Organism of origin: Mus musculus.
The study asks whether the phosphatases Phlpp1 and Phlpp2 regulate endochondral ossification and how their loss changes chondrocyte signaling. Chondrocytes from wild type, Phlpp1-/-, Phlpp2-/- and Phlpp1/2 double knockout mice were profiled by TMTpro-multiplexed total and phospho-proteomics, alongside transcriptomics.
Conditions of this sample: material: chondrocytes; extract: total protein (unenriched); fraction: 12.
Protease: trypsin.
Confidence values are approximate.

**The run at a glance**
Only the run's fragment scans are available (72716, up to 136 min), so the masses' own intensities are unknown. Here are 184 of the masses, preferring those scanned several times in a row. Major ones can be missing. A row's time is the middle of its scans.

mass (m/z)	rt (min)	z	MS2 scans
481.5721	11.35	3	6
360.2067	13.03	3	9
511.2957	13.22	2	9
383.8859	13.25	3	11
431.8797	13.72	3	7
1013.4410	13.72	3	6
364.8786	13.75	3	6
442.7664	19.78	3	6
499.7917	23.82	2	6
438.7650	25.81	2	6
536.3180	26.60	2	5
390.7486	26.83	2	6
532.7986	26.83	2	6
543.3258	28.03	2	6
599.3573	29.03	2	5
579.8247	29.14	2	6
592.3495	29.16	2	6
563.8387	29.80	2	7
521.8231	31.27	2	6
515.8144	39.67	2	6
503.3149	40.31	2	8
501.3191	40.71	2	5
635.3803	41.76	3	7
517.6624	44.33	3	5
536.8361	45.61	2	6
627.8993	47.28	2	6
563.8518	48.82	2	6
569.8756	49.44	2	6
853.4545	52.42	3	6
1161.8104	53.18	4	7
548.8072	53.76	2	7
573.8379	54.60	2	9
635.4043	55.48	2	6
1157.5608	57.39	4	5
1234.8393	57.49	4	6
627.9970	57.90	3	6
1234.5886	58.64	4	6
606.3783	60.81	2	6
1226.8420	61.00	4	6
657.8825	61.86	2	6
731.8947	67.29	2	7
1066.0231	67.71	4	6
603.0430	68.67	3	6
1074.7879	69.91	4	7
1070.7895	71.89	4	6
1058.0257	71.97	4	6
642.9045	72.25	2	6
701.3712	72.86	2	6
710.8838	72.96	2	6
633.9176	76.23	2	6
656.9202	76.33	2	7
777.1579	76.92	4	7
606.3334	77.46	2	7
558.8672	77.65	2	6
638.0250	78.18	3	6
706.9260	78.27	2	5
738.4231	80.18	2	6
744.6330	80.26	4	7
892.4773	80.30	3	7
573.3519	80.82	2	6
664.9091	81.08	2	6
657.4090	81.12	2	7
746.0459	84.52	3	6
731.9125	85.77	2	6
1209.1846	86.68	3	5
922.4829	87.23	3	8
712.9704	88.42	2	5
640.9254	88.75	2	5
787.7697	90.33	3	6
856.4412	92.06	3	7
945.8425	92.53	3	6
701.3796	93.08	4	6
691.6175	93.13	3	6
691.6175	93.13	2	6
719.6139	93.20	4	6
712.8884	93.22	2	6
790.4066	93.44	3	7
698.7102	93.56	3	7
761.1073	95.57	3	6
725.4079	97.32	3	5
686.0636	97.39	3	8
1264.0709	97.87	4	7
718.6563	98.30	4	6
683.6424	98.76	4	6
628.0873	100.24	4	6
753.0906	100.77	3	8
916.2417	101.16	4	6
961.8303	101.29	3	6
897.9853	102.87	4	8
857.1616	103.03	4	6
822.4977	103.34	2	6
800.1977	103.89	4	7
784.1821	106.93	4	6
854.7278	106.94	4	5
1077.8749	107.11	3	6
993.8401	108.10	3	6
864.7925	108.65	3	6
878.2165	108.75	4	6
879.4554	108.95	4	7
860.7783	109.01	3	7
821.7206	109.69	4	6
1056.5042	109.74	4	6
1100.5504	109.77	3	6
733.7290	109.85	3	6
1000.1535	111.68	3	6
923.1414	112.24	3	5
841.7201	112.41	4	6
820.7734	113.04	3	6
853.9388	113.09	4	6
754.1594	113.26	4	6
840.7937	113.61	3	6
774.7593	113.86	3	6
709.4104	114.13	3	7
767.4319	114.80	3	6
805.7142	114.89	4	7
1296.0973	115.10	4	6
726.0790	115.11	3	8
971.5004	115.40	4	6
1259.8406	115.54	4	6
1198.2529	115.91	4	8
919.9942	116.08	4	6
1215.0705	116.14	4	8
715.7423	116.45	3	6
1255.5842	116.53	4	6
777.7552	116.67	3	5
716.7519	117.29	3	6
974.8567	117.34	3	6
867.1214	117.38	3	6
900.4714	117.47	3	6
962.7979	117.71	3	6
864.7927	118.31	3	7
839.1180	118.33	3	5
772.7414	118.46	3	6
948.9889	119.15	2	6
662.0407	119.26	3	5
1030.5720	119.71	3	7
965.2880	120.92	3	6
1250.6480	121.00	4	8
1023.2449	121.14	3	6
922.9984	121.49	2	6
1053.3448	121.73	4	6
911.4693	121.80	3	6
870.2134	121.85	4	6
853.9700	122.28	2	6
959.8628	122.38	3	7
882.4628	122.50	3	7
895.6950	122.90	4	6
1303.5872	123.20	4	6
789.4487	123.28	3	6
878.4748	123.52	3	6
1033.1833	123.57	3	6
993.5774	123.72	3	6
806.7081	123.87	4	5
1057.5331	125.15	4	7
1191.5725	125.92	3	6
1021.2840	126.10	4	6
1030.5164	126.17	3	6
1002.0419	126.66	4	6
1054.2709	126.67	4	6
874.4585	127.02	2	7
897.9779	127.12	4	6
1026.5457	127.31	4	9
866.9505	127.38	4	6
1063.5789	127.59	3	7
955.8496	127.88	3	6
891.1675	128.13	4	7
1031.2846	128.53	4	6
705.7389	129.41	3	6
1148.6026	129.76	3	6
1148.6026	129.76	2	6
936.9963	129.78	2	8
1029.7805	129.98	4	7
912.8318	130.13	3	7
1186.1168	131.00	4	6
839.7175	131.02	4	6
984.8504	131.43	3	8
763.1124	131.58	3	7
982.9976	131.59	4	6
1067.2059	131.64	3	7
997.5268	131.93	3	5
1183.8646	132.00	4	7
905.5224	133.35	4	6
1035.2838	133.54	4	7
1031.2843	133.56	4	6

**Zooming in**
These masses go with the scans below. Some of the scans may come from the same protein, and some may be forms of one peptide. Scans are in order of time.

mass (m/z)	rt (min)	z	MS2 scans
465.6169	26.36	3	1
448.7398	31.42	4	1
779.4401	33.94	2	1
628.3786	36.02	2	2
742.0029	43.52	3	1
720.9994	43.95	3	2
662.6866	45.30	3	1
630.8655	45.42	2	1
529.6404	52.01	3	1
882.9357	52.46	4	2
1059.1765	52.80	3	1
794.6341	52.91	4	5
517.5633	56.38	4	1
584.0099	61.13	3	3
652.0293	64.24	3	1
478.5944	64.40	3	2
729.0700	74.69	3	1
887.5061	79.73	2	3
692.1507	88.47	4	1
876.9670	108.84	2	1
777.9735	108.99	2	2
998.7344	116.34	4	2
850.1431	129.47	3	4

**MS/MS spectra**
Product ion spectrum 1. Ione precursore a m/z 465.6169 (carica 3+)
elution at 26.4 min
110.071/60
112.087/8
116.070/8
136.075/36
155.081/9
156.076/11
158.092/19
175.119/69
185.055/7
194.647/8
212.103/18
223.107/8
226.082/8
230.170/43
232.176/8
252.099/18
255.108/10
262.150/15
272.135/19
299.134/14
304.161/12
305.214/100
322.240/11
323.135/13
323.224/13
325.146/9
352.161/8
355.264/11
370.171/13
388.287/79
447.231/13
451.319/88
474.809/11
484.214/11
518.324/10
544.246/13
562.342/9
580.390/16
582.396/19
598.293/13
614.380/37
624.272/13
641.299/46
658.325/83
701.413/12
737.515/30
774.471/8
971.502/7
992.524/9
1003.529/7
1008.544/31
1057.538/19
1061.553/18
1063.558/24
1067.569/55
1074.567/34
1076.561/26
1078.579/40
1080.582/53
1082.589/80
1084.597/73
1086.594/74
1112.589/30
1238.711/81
Identified fragments:
ion	m/z
imm R-17	112.087
y(1)-17	158.092
y(1)	175.119
y(2)-17	272.135
cleaved tag	305.214
y(4)	447.231
b(3)^2+	474.809
b(4)^2+	518.324
y(5)-17	544.246
y(6)-17	641.299
y(6)	658.325
b(1)	737.515
Possible identities:
1) [+304.2071]-K[+304.2071]PNSANR: 90%
From: Small ribosomal subunit protein uS12m (Mrps12, O35680)

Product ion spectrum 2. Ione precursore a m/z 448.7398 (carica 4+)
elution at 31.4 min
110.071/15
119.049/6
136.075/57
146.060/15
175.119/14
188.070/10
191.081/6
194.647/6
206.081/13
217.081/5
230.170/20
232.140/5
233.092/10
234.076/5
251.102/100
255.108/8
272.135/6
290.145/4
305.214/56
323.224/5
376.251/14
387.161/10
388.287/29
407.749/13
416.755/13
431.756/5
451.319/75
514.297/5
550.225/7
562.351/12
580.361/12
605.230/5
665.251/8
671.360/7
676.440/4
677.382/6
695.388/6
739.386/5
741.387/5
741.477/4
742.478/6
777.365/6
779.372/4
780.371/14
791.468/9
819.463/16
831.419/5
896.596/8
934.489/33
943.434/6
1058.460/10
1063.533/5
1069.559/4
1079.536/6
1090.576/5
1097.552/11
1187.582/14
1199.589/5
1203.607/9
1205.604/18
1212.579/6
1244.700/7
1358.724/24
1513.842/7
Identified fragments:
ion	m/z
imm Y	136.075
a(2)	251.102
cleaved tag	305.214
int. DRD	387.161
y(1)	451.319
b(4)	550.225
y(2)-18	562.351
y(2)	580.361
b(5)	665.251
y(3)-18	677.382
y(3)	695.388
int. DRDK[+304.2071]	819.463
a(6)	1069.559
b(6)-18	1079.536
b(6)	1097.552
b(7)	1212.579
y(7)	1513.842
Possible identities:
1) DYDRDK[+304.2071]DEK[+304.2071]: 99%
From: Reticulocalbin-1 (Rcn1, Q05186)

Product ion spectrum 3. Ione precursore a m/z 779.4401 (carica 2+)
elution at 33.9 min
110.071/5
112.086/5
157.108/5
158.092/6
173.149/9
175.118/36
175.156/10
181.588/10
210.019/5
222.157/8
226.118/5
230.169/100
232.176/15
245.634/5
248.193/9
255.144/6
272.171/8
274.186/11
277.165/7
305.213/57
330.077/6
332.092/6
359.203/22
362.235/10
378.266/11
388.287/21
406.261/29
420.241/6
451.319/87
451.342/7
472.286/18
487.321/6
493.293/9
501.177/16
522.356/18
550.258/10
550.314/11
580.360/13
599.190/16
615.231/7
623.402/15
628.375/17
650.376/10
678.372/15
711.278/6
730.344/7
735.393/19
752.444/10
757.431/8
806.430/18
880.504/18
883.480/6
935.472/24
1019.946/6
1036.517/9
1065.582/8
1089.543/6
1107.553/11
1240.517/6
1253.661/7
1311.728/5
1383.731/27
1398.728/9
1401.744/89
Identified fragments:
ion	m/z
cleaved tag	305.213
a(1)	378.266
b(1)	406.261
y(1)	451.319
b(2)	493.293
y(2)	522.356
b(3)	550.314
y(3)	623.402
a(4)	650.376
b(4)	678.372
b(5)	735.393
y(4)	752.444
b(6)	806.430
y(6)	880.504
b(7)	935.472
b(8)	1036.517
y(8)	1065.582
b(9)-18	1089.543
b(9)	1107.553
Possible identities:
1) [+304.2071]-TSGQGAETAK[+304.2071]: 99%
From: Coiled-coil and C2 domain-containing protein 1B (Cc2d1b, Q8BRN9)

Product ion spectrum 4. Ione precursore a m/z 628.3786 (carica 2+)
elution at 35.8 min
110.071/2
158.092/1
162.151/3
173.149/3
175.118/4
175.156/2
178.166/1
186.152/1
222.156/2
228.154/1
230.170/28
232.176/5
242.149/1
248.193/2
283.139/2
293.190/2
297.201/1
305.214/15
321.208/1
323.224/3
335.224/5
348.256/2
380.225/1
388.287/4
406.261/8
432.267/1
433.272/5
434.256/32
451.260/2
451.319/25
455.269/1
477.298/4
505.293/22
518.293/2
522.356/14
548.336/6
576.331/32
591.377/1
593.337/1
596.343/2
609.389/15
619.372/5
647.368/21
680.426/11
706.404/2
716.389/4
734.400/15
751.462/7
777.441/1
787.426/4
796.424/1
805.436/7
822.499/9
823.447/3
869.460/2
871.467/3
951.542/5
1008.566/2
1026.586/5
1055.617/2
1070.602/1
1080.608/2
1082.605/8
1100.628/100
Identified fragments:
ion	m/z
cleaved tag	305.214
a(1)	406.261
b(1)	434.256
y(1)	451.319
a(2)	477.298
b(2)	505.293
y(2)	522.356
a(3)	548.336
b(3)	576.331
y(3)-18	591.377
y(3)	609.389
precursor-18^2+	619.372
b(4)	647.368
y(4)	680.426
a(5)	706.404
b(5)-18	716.389
b(5)	734.400
y(5)	751.462
a(6)	777.441
b(6)-18	787.426
b(6)	805.436
y(6)	822.499
Possible identities:
1) [+304.2071]-EAAASAK[+304.2071]: 99%
From: Coiled-coil and C2 domain-containing protein 1B (Cc2d1b, Q8BRN9)

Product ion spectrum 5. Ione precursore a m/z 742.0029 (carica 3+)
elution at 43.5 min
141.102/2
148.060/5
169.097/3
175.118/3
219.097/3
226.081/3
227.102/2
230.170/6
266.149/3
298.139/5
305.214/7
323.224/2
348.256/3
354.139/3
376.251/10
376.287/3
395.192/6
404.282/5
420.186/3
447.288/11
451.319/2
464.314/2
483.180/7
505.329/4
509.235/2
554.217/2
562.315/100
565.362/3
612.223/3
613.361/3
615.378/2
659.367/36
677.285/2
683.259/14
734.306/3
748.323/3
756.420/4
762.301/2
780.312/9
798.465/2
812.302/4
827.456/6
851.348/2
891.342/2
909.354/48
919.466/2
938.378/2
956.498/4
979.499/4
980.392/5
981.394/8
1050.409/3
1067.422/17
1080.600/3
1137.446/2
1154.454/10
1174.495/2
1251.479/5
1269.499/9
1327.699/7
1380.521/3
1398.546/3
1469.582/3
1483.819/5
Identified fragments: -
Possible identities: none found

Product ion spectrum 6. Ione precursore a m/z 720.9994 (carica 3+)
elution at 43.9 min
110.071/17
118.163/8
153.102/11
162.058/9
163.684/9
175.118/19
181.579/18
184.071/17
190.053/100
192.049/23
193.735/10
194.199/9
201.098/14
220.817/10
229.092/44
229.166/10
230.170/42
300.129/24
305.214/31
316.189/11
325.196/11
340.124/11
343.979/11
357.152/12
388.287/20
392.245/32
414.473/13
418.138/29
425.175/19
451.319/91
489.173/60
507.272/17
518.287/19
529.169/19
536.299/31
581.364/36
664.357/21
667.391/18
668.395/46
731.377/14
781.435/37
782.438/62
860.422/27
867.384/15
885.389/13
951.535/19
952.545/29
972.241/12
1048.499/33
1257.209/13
Identified fragments:
ion	m/z
y(1)	175.118
cleaved tag	305.214
b(1)	392.245
b(3)-18	518.287
b(3)	536.299
y(6)	731.377
y(7)	860.422
b(6)-18	867.384
b(6)	885.389
y(9)	1048.499
Possible identities:
1) [+304.2071]-SGSM[+15.9949]DSPMSTENNSQLR: 90%
From: von Willebrand factor A domain-containing protein 5A (Vwa5a, Q99KC8)

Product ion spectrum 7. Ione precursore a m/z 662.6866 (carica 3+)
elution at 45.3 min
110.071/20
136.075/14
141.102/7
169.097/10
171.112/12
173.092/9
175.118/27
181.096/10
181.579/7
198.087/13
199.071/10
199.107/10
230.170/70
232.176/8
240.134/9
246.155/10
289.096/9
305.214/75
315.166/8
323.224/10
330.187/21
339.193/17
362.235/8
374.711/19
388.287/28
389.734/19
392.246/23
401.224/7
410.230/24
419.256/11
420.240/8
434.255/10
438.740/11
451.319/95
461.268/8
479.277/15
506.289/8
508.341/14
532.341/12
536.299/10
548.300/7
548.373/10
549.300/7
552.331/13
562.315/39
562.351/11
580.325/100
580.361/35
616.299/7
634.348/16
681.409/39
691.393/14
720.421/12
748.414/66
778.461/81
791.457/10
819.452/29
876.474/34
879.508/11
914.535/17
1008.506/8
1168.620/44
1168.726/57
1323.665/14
Identified fragments:
ion	m/z
int. PA-28	141.102
int. PA	169.097
int. TP-28	171.112
int. AT	173.092
int. TP-18	181.096
int. TP	199.107
int. PAA	240.134
int. AGC[+57.0215]	289.096
cleaved tag	305.214
y(4)^2+	389.734
b(1)	392.246
y(1)	451.319
b(2)-18	461.268
b(2)	479.277
a(3)	552.331
b(3)-18	562.315
y(2)-18	562.351
b(3)	580.325
y(2)	580.361
y(3)	681.409
a(5)	720.421
b(5)	748.414
y(4)	778.461
a(6)	791.457
b(6)	819.452
b(7)	876.474
y(5)	879.508
Possible identities:
1) [+304.2071]-SSTPAAGC[+57.0215]ATPTEK[+304.2071]: 99%
From: Glucocorticoid receptor (Nr3c1, P06537)

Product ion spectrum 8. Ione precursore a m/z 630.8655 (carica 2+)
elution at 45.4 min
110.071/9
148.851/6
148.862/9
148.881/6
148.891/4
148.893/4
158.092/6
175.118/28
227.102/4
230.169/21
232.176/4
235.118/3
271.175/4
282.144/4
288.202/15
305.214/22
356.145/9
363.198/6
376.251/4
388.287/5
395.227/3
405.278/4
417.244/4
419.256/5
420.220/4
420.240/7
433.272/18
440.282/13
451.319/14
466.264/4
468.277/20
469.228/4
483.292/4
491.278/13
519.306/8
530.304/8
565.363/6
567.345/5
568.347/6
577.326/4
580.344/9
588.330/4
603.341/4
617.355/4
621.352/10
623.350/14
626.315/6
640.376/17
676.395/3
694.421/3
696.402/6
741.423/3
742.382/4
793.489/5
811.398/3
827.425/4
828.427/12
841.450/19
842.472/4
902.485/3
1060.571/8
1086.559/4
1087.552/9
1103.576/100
Identified fragments:
ion	m/z
y(1)-17	158.092
y(1)	175.118
cleaved tag	305.214
b(1)	419.256
b(3)-18	603.341
b(3)	621.352
y(6)-17	623.350
y(6)	640.376
y(7)	741.423
y(8)	842.472
b(6)	902.485
Possible identities:
1) [+304.2071]-NTTPPSLAR: 95%
From: Zinc finger C2HC domain-containing protein 1A (Zc2hc1a, Q8BJH1)

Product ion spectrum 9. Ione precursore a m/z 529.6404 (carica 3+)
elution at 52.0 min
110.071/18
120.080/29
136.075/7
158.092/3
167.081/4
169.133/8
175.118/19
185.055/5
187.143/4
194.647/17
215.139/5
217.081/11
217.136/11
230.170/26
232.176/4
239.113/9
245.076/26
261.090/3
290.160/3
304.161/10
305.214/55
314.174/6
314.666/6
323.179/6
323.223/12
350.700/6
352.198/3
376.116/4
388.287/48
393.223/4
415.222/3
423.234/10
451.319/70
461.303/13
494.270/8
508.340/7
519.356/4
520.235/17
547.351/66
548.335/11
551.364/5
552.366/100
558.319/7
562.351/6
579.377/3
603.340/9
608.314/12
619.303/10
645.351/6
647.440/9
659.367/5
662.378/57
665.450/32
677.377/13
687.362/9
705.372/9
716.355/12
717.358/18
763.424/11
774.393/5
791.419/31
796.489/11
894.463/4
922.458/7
Identified fragments:
ion	m/z
int. LT-28	187.143
int. LT	215.139
int. DE-28	217.081
int. DE	245.076
int. EM	261.090
cleaved tag	305.214
b(3)-17^2+	323.179
int. DEM	376.116
y(1)	451.319
a(2)	519.356
b(2)	547.351
int. K[+304.2071]D	548.335
y(2)	552.366
b(3)-17	645.351
y(3)-18	647.440
int. K[+304.2071]DE-18	659.367
b(3)	662.378
y(3)	665.450
int. K[+304.2071]DE	677.377
a(4)	763.424
b(4)-17	774.393
b(4)	791.419
y(4)	796.489
a(5)	894.463
b(5)	922.458
Possible identities:
1) NK[+304.2071]DEMLTK[+304.2071]: 99%
From: Reticulocalbin-1 (Rcn1, Q05186)

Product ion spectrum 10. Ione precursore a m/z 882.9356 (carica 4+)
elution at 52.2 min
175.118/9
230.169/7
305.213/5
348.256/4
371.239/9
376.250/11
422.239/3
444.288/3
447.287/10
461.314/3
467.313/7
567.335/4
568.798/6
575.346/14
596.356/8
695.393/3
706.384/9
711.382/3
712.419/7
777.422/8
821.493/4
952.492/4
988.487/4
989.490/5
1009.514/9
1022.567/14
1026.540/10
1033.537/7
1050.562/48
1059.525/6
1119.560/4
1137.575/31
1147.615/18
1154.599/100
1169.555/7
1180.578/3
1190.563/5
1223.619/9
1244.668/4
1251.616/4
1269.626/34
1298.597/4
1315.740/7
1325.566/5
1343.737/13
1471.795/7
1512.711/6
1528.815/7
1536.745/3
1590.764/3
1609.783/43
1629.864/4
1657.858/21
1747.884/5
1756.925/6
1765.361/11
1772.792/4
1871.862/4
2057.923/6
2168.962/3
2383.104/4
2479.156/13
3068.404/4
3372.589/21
Identified fragments:
ion	m/z
y(1)	175.118
cleaved tag	305.213
y(3)	371.239
int. PPVQ	422.239
b(1)	461.314
y(5)-17	567.335
y(11)-18^2+	568.798
y(6)-17	695.393
y(6)	712.419
y(9)-17	952.492
y(10)-17	1009.514
a(6)	1022.567
y(10)	1026.540
b(6)-17	1033.537
b(6)	1050.562
y(11)-17	1137.575
b(7)	1147.615
y(11)	1154.599
b(8)	1244.668
y(12)-18	1251.616
y(12)	1269.626
a(9)	1315.740
b(9)	1343.737
b(10)	1471.795
y(15)	1512.711
b(11)	1528.815
a(12)	1629.864
b(12)	1657.858
b(13)	1756.925
y(17)	1772.792
y(18)	1871.862
y(20)	2057.923
y(21)-17	2168.962
y(24)	2479.156
y(29)	3068.404
Possible identities:
1) [+304.2071]-RPQYSNPPVQGEVMEGADN[+0.9840]QGAGEQGRPVR: 99%
From: Y-box-binding protein 1 (Ybx1, P62960)

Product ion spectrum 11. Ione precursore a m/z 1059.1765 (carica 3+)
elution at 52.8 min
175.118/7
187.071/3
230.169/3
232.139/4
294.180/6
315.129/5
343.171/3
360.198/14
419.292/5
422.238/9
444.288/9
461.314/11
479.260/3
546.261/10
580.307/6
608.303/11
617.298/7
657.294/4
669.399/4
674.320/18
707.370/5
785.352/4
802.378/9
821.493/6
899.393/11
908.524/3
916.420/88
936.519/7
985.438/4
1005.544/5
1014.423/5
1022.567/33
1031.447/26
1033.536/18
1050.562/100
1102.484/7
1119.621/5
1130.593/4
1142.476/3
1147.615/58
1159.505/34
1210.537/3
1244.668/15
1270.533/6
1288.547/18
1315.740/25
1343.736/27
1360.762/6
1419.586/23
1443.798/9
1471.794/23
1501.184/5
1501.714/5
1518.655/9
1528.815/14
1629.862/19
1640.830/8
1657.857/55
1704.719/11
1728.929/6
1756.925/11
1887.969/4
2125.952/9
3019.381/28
Compared with scan 10, this peptide measures about 353.21 Da lighter. Recurring here: that scan's b(7), b(8), b(9), b(10), b(11), b(12), b(13) and y(1). Moved by the same mass: that scan's y(12) to 916.420 (y(9) here), y(15) to 1159.505 (y(12) here), y(17) to 1419.586 (y(14) here), y(18) to 1518.655 (y(15) here), y(20) to 1704.719 (y(17) here).
Identified fragments:
ion	m/z
y(1)	175.118
int. GE	187.071
y(2)	232.139
int. PPV	294.180
int. QGE	315.129
y(3)-17	343.171
y(3)	360.198
int. PPVQ	422.238
b(1)	461.314
int. PPVQG	479.260
y(5)	546.261
int. PPVQGE	608.303
y(6)	617.298
y(7)-17	657.294
b(3)-17	669.399
y(7)	674.320
y(8)-17	785.352
y(8)	802.378
y(9)-17	899.393
a(5)	908.524
y(9)	916.420
b(5)	936.519
y(10)-17	1014.423
a(6)	1022.567
y(10)	1031.447
b(6)-17	1033.536
b(6)	1050.562
y(11)	1102.484
a(7)	1119.621
b(7)-17	1130.593
y(12)-17	1142.476
b(7)	1147.615
y(12)	1159.505
b(8)	1244.668
y(13)-18	1270.533
y(13)	1288.547
a(9)	1315.740
b(9)	1343.736
y(14)	1419.586
a(10)	1443.798
b(10)	1471.794
y(15)	1518.655
b(11)	1528.815
a(12)	1629.862
b(12)-17	1640.830
b(12)	1657.857
y(17)	1704.719
a(13)	1728.929
b(13)	1756.925
b(14)	1887.969
y(21)	2125.952
Possible identities:
1) [+304.2071]-RPQYSNPPVQGEVMEGADNQGAGEQGR: 99%
From: Y-box-binding protein 1 (Ybx1, P62960)

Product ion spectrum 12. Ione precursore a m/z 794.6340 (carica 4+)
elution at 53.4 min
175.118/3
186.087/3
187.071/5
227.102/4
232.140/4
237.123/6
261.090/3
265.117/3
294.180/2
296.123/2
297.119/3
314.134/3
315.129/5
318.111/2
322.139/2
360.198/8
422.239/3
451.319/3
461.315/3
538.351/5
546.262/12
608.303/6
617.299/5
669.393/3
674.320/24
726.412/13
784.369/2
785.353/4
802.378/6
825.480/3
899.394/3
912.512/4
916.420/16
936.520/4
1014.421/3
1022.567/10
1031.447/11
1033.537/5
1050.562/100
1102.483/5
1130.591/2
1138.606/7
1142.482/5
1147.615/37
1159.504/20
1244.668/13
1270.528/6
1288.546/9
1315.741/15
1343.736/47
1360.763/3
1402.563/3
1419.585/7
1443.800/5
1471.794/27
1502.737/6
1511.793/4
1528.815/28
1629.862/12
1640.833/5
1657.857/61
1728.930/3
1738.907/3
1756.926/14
The same neutral mass as scan 11, at another charge. Shared peaks include that scan's y(7), y(8), y(9), y(10), y(11), y(12), y(13) and y(14).
Identified fragments:
ion	m/z
y(1)	175.118
int. QG	186.087
int. GE	187.071
y(2)	232.140
int. ME	261.090
int. PPV	294.180
int. QGE-18	297.119
int. QGE	315.129
int. MEG	318.111
y(3)	360.198
int. PPVQ	422.239
b(1)	461.315
y(5)	546.262
int. PPVQGE	608.303
y(6)	617.299
b(3)-17	669.393
y(7)	674.320
y(8)-18	784.369
y(8)-17	785.353
y(8)	802.378
y(9)-17	899.394
y(9)	916.420
b(5)	936.520
y(10)-17	1014.421
a(6)	1022.567
y(10)	1031.447
b(6)-17	1033.537
b(6)	1050.562
y(11)	1102.483
b(7)-17	1130.591
y(12)-17	1142.482
b(7)	1147.615
y(12)	1159.504
b(8)	1244.668
y(13)-18	1270.528
y(13)	1288.546
a(9)	1315.741
b(9)	1343.736
y(14)-17	1402.563
y(14)	1419.585
a(10)	1443.800
b(10)	1471.794
b(11)-17	1511.793
b(11)	1528.815
a(12)	1629.862
b(12)-17	1640.833
b(12)	1657.857
a(13)	1728.930
b(13)-18	1738.907
b(13)	1756.926
Possible identities:
1) [+304.2071]-RPQYSNPPVQGEVMEGADNQGAGEQGR: 99%
From: Y-box-binding protein 1 (Ybx1, P62960)

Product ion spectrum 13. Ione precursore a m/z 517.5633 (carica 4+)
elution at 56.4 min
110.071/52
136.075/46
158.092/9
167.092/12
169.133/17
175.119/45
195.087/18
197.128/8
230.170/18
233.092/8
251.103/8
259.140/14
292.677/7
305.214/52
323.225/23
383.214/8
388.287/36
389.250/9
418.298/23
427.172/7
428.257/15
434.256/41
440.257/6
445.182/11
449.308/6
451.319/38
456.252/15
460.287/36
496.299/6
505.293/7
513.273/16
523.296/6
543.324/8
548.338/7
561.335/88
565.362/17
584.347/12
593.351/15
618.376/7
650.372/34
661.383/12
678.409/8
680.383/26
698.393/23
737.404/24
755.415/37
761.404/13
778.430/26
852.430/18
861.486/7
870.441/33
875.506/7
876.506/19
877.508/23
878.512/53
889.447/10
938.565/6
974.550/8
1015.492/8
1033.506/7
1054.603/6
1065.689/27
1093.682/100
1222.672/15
Identified fragments:
ion	m/z
imm H	110.071
y(1)-17	158.092
y(1)	175.119
cleaved tag	305.214
y(3)	383.214
b(1)	434.256
y(4)	496.299
y(5)	593.351
y(6)	650.372
b(3)	661.383
y(7)-17	761.404
y(7)	778.430
y(9)	974.550
a(4)	1065.689
b(4)	1093.682
Possible identities:
1) [+304.2071]-ELNK[+304.2071]PVQGPLAHR: 99%
From: von Willebrand factor A domain-containing protein 5A (Vwa5a, Q99KC8)

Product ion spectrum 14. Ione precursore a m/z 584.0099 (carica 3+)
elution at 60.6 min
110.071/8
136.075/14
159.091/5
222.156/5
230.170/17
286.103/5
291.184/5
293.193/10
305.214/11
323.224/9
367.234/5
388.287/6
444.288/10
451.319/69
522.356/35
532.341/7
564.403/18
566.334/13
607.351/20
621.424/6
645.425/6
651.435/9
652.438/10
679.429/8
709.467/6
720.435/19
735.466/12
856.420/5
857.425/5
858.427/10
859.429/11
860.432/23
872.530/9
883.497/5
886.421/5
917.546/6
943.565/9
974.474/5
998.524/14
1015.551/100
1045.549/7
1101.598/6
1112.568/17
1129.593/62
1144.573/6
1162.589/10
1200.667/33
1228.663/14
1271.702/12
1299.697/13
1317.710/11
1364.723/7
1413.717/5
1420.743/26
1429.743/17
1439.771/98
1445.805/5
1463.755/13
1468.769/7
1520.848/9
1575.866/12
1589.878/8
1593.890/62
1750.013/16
Identified fragments:
ion	m/z
imm Y	136.075
cleaved tag	305.214
y(1)	451.319
y(2)	522.356
b(2)-17	607.351
y(3)	621.424
a(3)	709.467
b(3)-17	720.435
y(4)	735.466
b(4)-17	883.497
b(5)-17	998.524
b(5)	1015.551
a(6)	1101.598
b(6)-17	1112.568
b(6)	1129.593
a(7)	1200.667
b(7)	1228.663
y(8)-18	1271.702
b(8)	1299.697
precursor	1750.013
Possible identities:
1) [+304.2071]-RYIYDNVAK[+304.2071]: 99%
From: Reticulocalbin-1 (Rcn1, Q05186)

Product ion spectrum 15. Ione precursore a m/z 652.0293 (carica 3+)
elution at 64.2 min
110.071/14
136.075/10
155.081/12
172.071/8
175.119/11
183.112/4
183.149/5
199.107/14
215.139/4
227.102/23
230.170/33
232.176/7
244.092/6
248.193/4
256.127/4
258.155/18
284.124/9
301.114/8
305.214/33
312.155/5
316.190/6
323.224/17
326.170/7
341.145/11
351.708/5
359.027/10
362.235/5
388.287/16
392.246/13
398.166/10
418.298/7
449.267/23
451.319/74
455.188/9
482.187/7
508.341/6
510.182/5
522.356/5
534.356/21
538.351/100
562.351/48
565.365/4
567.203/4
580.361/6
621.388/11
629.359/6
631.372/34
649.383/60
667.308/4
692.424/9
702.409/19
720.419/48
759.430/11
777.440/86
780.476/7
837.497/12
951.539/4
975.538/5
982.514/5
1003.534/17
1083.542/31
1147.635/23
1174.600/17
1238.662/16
Identified fragments:
ion	m/z
int. GP	155.081
int. NG	172.071
int. PE-28	199.107
int. PE	227.102
int. EN	244.092
int. GPE	284.124
int. ENG	301.114
cleaved tag	305.214
int. PEN	341.145
b(1)	392.246
int. GPEN	398.166
b(2)	449.267
y(1)	451.319
a(3)	534.356
y(2)	538.351
b(3)	562.351
a(4)	621.388
b(4)-18	631.372
b(4)	649.383
a(5)	692.424
b(5)-18	702.409
b(5)	720.419
b(6)-18	759.430
b(6)	777.440
y(4)	780.476
y(5)	837.497
y(6)	951.539
a(8)	975.538
b(8)	1003.534
b(10)	1174.600
Possible identities:
1) [+304.2071]-SGLSAGPENGELSK[+304.2071]: 99%
From: Signal recognition particle receptor subunit alpha (Srpra, Q9DBG7)

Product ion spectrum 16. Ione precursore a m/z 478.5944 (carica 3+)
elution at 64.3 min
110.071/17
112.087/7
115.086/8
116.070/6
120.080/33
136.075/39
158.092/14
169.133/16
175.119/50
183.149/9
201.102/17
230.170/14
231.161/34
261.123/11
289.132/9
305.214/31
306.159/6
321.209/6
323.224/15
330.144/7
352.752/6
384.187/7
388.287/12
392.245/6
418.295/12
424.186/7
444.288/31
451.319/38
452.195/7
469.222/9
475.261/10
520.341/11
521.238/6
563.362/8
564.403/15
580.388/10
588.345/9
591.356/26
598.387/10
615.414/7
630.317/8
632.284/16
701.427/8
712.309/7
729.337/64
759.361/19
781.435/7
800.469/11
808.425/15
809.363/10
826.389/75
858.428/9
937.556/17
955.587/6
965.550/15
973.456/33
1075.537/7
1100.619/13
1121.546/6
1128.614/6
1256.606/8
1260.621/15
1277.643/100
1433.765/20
Identified fragments:
ion	m/z
imm R-17	112.087
imm F	120.080
imm Y	136.075
y(1)-17	158.092
y(1)	175.119
b(1)^2+	231.161
int. PY	261.123
y(2)-17	289.132
cleaved tag	305.214
y(2)	306.159
int. PYY	424.186
y(3)-17	452.195
y(3)	469.222
int. PPYY	521.238
a(2)	580.388
b(2)-17	591.356
y(4)	632.284
y(5)-17	712.309
y(5)	729.337
y(6)-17	809.363
y(6)	826.389
a(5)	937.556
b(5)	965.550
y(7)	973.456
a(6)	1100.619
b(6)	1128.614
precursor	1433.765
Possible identities:
1) [+304.2071]-RFPPYYMR: 99%
From: Y-box-binding protein 1 (Ybx1, P62960)

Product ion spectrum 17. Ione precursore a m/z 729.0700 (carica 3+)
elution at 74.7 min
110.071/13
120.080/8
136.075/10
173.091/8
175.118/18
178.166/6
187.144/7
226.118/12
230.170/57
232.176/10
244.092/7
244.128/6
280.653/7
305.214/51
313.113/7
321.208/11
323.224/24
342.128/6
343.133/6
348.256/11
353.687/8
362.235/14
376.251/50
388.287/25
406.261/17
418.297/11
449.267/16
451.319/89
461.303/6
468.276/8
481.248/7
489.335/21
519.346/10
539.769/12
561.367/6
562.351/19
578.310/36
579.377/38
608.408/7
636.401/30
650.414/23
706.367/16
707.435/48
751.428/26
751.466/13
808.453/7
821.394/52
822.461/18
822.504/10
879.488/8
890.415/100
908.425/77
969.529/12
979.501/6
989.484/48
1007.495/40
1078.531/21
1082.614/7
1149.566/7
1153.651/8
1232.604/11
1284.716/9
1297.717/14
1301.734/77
Identified fragments:
ion	m/z
int. AT	173.091
int. AAT-18	226.118
int. QD	244.092
int. AAT	244.128
cleaved tag	305.214
b(1)	362.235
b(2)	449.267
y(1)	451.319
y(2)-18	561.367
y(2)-17	562.351
b(3)	578.310
y(2)	579.377
y(3)	650.414
b(4)	706.367
y(4)	751.466
b(5)	821.394
y(5)	822.504
b(6)-18	890.415
b(6)	908.425
a(7)	979.501
b(7)-18	989.484
b(7)	1007.495
b(8)	1078.531
b(9)	1149.566
b(10)-18	1232.604
Possible identities:
1) [+304.2071]-GSEQDSVAATLATAQK[+304.2071]: 99%
From: Coiled-coil and C2 domain-containing protein 1B (Cc2d1b, Q8BRN9)

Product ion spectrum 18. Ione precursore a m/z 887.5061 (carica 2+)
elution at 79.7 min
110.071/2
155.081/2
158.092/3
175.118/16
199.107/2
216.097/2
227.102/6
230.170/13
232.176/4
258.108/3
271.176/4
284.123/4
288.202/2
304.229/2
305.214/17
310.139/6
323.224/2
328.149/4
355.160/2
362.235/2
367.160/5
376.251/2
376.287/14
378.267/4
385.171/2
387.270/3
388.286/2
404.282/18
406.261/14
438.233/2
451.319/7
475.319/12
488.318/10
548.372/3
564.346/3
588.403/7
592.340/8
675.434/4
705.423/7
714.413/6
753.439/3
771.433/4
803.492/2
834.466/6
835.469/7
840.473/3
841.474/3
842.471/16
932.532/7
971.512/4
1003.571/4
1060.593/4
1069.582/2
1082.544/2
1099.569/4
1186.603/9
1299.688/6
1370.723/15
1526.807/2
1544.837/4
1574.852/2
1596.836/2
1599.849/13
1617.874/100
Identified fragments:
ion	m/z
y(1)-17	158.092
y(1)	175.118
int. EAG	258.108
y(2)-17	271.176
int. GPE	284.123
y(2)	288.202
cleaved tag	305.214
int. PET-18	310.139
int. PET	328.149
int. EAGP	355.160
a(1)	376.287
int. GPET	385.171
y(3)	387.270
b(1)	404.282
b(2)	475.319
y(4)	488.318
b(3)	588.403
b(4)	675.434
y(6)	714.413
y(7)	771.433
b(5)	803.492
y(8)	842.471
b(6)	932.532
y(9)	971.512
b(7)	1003.571
b(8)	1060.593
y(10)-17	1082.544
y(10)	1099.569
y(11)	1186.603
y(12)	1299.688
y(13)	1370.723
Possible identities:
1) [+304.2071]-VALSQEAGPETVLR: 99%
From: RUS family member 1 (Rusf1, Q91W34)

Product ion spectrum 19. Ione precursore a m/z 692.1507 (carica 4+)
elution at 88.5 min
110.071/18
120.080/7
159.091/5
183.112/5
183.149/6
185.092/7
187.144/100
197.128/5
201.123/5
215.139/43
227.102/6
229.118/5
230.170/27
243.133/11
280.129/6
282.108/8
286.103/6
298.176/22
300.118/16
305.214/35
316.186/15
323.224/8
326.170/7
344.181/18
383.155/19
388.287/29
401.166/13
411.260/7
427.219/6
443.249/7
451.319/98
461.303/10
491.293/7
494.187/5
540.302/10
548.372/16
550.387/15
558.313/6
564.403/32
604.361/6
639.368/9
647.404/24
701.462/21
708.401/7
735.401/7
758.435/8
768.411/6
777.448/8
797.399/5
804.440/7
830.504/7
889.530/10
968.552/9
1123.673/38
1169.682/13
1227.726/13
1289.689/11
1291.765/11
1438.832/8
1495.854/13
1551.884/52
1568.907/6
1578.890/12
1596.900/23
Identified fragments:
ion	m/z
imm H	110.071
imm F	120.080
imm W	159.091
cleaved tag	305.214
y(1)	451.319
b(1)	491.293
y(2)	564.403
y(3)	701.462
y(4)	830.504
b(12)^2+	968.552
b(4)	1123.673
y(7)	1169.682
b(6)	1291.765
b(7)	1438.832
b(8)	1495.854
a(9)	1568.907
b(9)-18	1578.890
b(9)	1596.900
Possible identities:
1) [+304.2071]-WAEK[+304.2071]PAFGTPLEEHLK[+304.2071]: 99%
From: Rho GTPase-activating protein 17 (Arhgap17, Q3UIA2)

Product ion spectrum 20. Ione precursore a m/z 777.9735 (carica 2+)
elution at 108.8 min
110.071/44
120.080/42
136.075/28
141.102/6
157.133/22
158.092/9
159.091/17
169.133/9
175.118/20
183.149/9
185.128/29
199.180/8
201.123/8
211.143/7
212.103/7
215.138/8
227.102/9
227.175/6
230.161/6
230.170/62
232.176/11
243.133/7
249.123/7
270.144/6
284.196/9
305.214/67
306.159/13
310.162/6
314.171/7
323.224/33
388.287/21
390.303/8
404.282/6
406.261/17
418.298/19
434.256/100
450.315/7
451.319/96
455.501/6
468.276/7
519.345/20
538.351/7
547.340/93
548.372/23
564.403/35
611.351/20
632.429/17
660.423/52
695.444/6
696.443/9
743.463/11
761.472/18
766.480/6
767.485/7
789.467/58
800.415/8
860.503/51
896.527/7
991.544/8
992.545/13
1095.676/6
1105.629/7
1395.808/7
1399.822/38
Identified fragments:
ion	m/z
int. LI-28	199.180
int. IE-28	215.138
int. LI	227.175
int. IE	243.133
cleaved tag	305.214
int. IEA	314.171
a(1)	406.261
b(1)	434.256
y(1)	451.319
a(2)	519.345
b(2)	547.340
y(2)	564.403
a(3)	632.429
b(3)	660.423
y(3)	695.444
a(4)	761.472
y(4)	766.480
b(4)	789.467
b(5)	860.503
b(6)	991.544
Possible identities:
1) [+304.2071]-ELIEAMLK[+304.2071]: 99%
From: Lysosome membrane protein 2 (Scarb2, O35114)

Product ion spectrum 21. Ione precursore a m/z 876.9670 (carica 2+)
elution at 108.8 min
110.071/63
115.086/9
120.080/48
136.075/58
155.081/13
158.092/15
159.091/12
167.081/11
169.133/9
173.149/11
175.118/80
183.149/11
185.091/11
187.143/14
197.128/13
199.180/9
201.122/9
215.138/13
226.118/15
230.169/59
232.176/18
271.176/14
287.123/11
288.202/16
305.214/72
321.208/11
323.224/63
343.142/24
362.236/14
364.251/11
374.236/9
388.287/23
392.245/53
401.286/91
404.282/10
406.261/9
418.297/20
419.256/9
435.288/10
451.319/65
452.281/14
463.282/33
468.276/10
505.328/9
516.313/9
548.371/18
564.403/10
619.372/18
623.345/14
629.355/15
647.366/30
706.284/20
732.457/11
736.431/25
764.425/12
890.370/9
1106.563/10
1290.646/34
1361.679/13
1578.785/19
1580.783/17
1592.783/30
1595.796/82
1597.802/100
Identified fragments:
ion	m/z
imm F	120.080
y(1)-17	158.092
y(1)	175.118
y(2)-17	271.176
y(2)	288.202
cleaved tag	305.214
int. PMN	343.142
a(1)	364.251
b(1)	392.245
y(3)	401.286
a(2)	435.288
b(2)	463.282
y(4)	516.313
a(4)	619.372
b(4)-18	629.355
b(4)	647.366
int. PMNFTD	706.284
y(6)	764.425
y(9)	1106.563
y(11)	1290.646
y(12)	1361.679
Possible identities:
1) [+304.2071]-SAPSPMNFTDLLR: 99%
From: Protein SPT2 homolog (Spty2d1, Q68FG3)

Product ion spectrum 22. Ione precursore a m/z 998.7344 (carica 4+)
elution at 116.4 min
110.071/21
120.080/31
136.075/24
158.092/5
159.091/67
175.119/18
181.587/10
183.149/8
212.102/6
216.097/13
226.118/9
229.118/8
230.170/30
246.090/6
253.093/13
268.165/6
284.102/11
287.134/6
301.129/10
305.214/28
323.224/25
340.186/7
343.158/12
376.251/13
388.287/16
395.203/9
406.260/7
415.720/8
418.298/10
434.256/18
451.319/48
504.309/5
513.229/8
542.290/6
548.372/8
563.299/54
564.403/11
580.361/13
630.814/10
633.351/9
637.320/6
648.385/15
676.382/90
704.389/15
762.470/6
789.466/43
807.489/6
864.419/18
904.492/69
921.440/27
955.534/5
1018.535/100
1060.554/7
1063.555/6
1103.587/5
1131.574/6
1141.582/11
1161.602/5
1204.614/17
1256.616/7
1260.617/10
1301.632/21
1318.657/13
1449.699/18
Identified fragments:
ion	m/z
imm H	110.071
imm F	120.080
imm Y	136.075
imm W	159.091
int. SQ	216.097
int. LD	229.118
int. NM	246.090
int. N[+0.9840]H	253.093
int. SQA	287.134
int. NW	301.129
cleaved tag	305.214
int. LDN	343.158
a(1)	406.260
b(1)	434.256
y(4)	513.229
b(2)	563.299
a(3)	648.385
b(3)	676.382
int. DLTK[+304.2071]	762.470
b(4)	789.466
b(5)	904.492
b(6)	1018.535
y(6)	1060.554
y(7)	1161.602
b(7)	1204.614
b(8)-17	1301.632
b(8)	1318.657
b(9)	1449.699
Possible identities:
1) [+304.2071]-EEILDNWNMFVGSQATNYGEDLTK[+304.2071]N[+0.9840]HDEL: 85%
From: Reticulocalbin-1 (Rcn1, Q05186)

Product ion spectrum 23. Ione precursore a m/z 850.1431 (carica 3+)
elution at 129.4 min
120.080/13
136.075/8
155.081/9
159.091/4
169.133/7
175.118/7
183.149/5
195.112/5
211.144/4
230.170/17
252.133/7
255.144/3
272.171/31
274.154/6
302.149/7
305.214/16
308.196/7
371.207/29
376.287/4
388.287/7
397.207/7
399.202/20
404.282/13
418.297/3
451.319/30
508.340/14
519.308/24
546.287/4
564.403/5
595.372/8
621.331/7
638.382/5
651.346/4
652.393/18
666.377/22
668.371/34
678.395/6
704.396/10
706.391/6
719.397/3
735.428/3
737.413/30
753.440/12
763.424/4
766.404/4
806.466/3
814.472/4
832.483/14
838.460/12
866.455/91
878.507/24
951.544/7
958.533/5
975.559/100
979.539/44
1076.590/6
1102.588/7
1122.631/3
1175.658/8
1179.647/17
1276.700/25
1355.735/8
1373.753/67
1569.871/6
Identified fragments:
ion	m/z
imm F	120.080
int. PG	155.081
y(1)	175.118
int. LP-28	183.149
int. PP	195.112
int. LP	211.144
int. PPG	252.133
y(2)-17	255.144
y(2)	272.171
int. PGF	302.149
cleaved tag	305.214
int. PPI	308.196
a(1)	376.287
int. PGLE	397.207
int. PPGF	399.202
b(1)	404.282
b(2)	519.308
a(3)	638.382
y(6)-17	651.346
b(3)	666.377
y(6)	668.371
b(4)-18	719.397
b(4)	737.413
a(5)	838.460
b(5)	866.455
y(8)	878.507
a(6)	951.544
y(9)-17	958.533
y(9)	975.559
b(6)	979.539
b(7)	1076.590
y(10)	1122.631
b(8)	1175.658
y(11)	1179.647
y(12)	1276.700
y(13)-18	1355.735
y(13)	1373.753
y(15)	1569.871
Possible identities:
1) [+304.2071]-VDFAELPVPPGFPPIPGLEPR: 99%
From: Coiled-coil and C2 domain-containing protein 1B (Cc2d1b, Q8BRN9)

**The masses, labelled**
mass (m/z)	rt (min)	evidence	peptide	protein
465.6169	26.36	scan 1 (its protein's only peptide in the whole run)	[+304.2071]-K[+304.2071]PNSANR	Mrps12 (rests on one peptide)
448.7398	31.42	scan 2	DYDRDK[+304.2071]DEK[+304.2071]	Rcn1
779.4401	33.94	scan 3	[+304.2071]-TSGQGAETAK[+304.2071]	Cc2d1b
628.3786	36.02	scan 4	[+304.2071]-EAAASAK[+304.2071]	Cc2d1b
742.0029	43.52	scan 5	unknown	-
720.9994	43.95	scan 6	[+304.2071]-SGSM[+15.9949]DSPMSTENNSQLR	Vwa5a
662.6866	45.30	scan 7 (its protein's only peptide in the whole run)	[+304.2071]-SSTPAAGC[+57.0215]ATPTEK[+304.2071]	Nr3c1 (rests on one peptide)
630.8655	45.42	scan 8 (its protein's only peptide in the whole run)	[+304.2071]-NTTPPSLAR	Zc2hc1a (rests on one peptide)
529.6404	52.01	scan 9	NK[+304.2071]DEMLTK[+304.2071]	Rcn1
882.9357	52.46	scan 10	[+304.2071]-RPQYSNPPVQGEVMEGADN[+0.9840]QGAGEQGRPVR	Ybx1
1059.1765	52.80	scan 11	[+304.2071]-RPQYSNPPVQGEVMEGADNQGAGEQGR	Ybx1
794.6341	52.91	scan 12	[+304.2071]-RPQYSNPPVQGEVMEGADNQGAGEQGR	Ybx1
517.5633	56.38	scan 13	[+304.2071]-ELNK[+304.2071]PVQGPLAHR	Vwa5a
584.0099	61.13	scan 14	[+304.2071]-RYIYDNVAK[+304.2071]	Rcn1
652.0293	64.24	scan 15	[+304.2071]-SGLSAGPENGELSK[+304.2071]	Srpra
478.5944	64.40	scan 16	[+304.2071]-RFPPYYMR	Ybx1
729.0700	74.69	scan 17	[+304.2071]-GSEQDSVAATLATAQK[+304.2071]	Cc2d1b
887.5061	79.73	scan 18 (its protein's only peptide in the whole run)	[+304.2071]-VALSQEAGPETVLR	Rusf1 (rests on one peptide)
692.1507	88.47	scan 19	[+304.2071]-WAEK[+304.2071]PAFGTPLEEHLK[+304.2071]	Arhgap17
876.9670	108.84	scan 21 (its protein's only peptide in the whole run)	[+304.2071]-SAPSPMNFTDLLR	Spty2d1 (rests on one peptide)
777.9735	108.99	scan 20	[+304.2071]-ELIEAMLK[+304.2071]	Scarb2
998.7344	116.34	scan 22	[+304.2071]-EEILDNWNMFVGSQATNYGEDLTK[+304.2071]N[+0.9840]HDEL	Rcn1
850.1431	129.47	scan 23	[+304.2071]-VDFAELPVPPGFPPIPGLEPR	Cc2d1b

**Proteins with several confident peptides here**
- Scans 2, 9, 14 and 22: 4 peptides of Reticulocalbin-1 (Rcn1, Q05186). These scans cover residues 108-116, 120-128 and 289-325 of its 325 residues.
- Scans 3, 4, 17 and 23: 4 peptides of Coiled-coil and C2 domain-containing protein 1B (Cc2d1b, Q8BRN9). These scans cover residues 12-21, 178-184, 432-452 and 454-469 of its 848 residues.
- Scans 6 and 13: 2 peptides of von Willebrand factor A domain-containing protein 5A (Vwa5a, Q99KC8). These scans cover residues 289-305 and 594-606 of its 793 residues.
- Scans 10, 11, 12 and 16: 3 peptides of Y-box-binding protein 1 (Ybx1, P62960). These scans cover residues 190-197 and 203-232 of its 322 residues.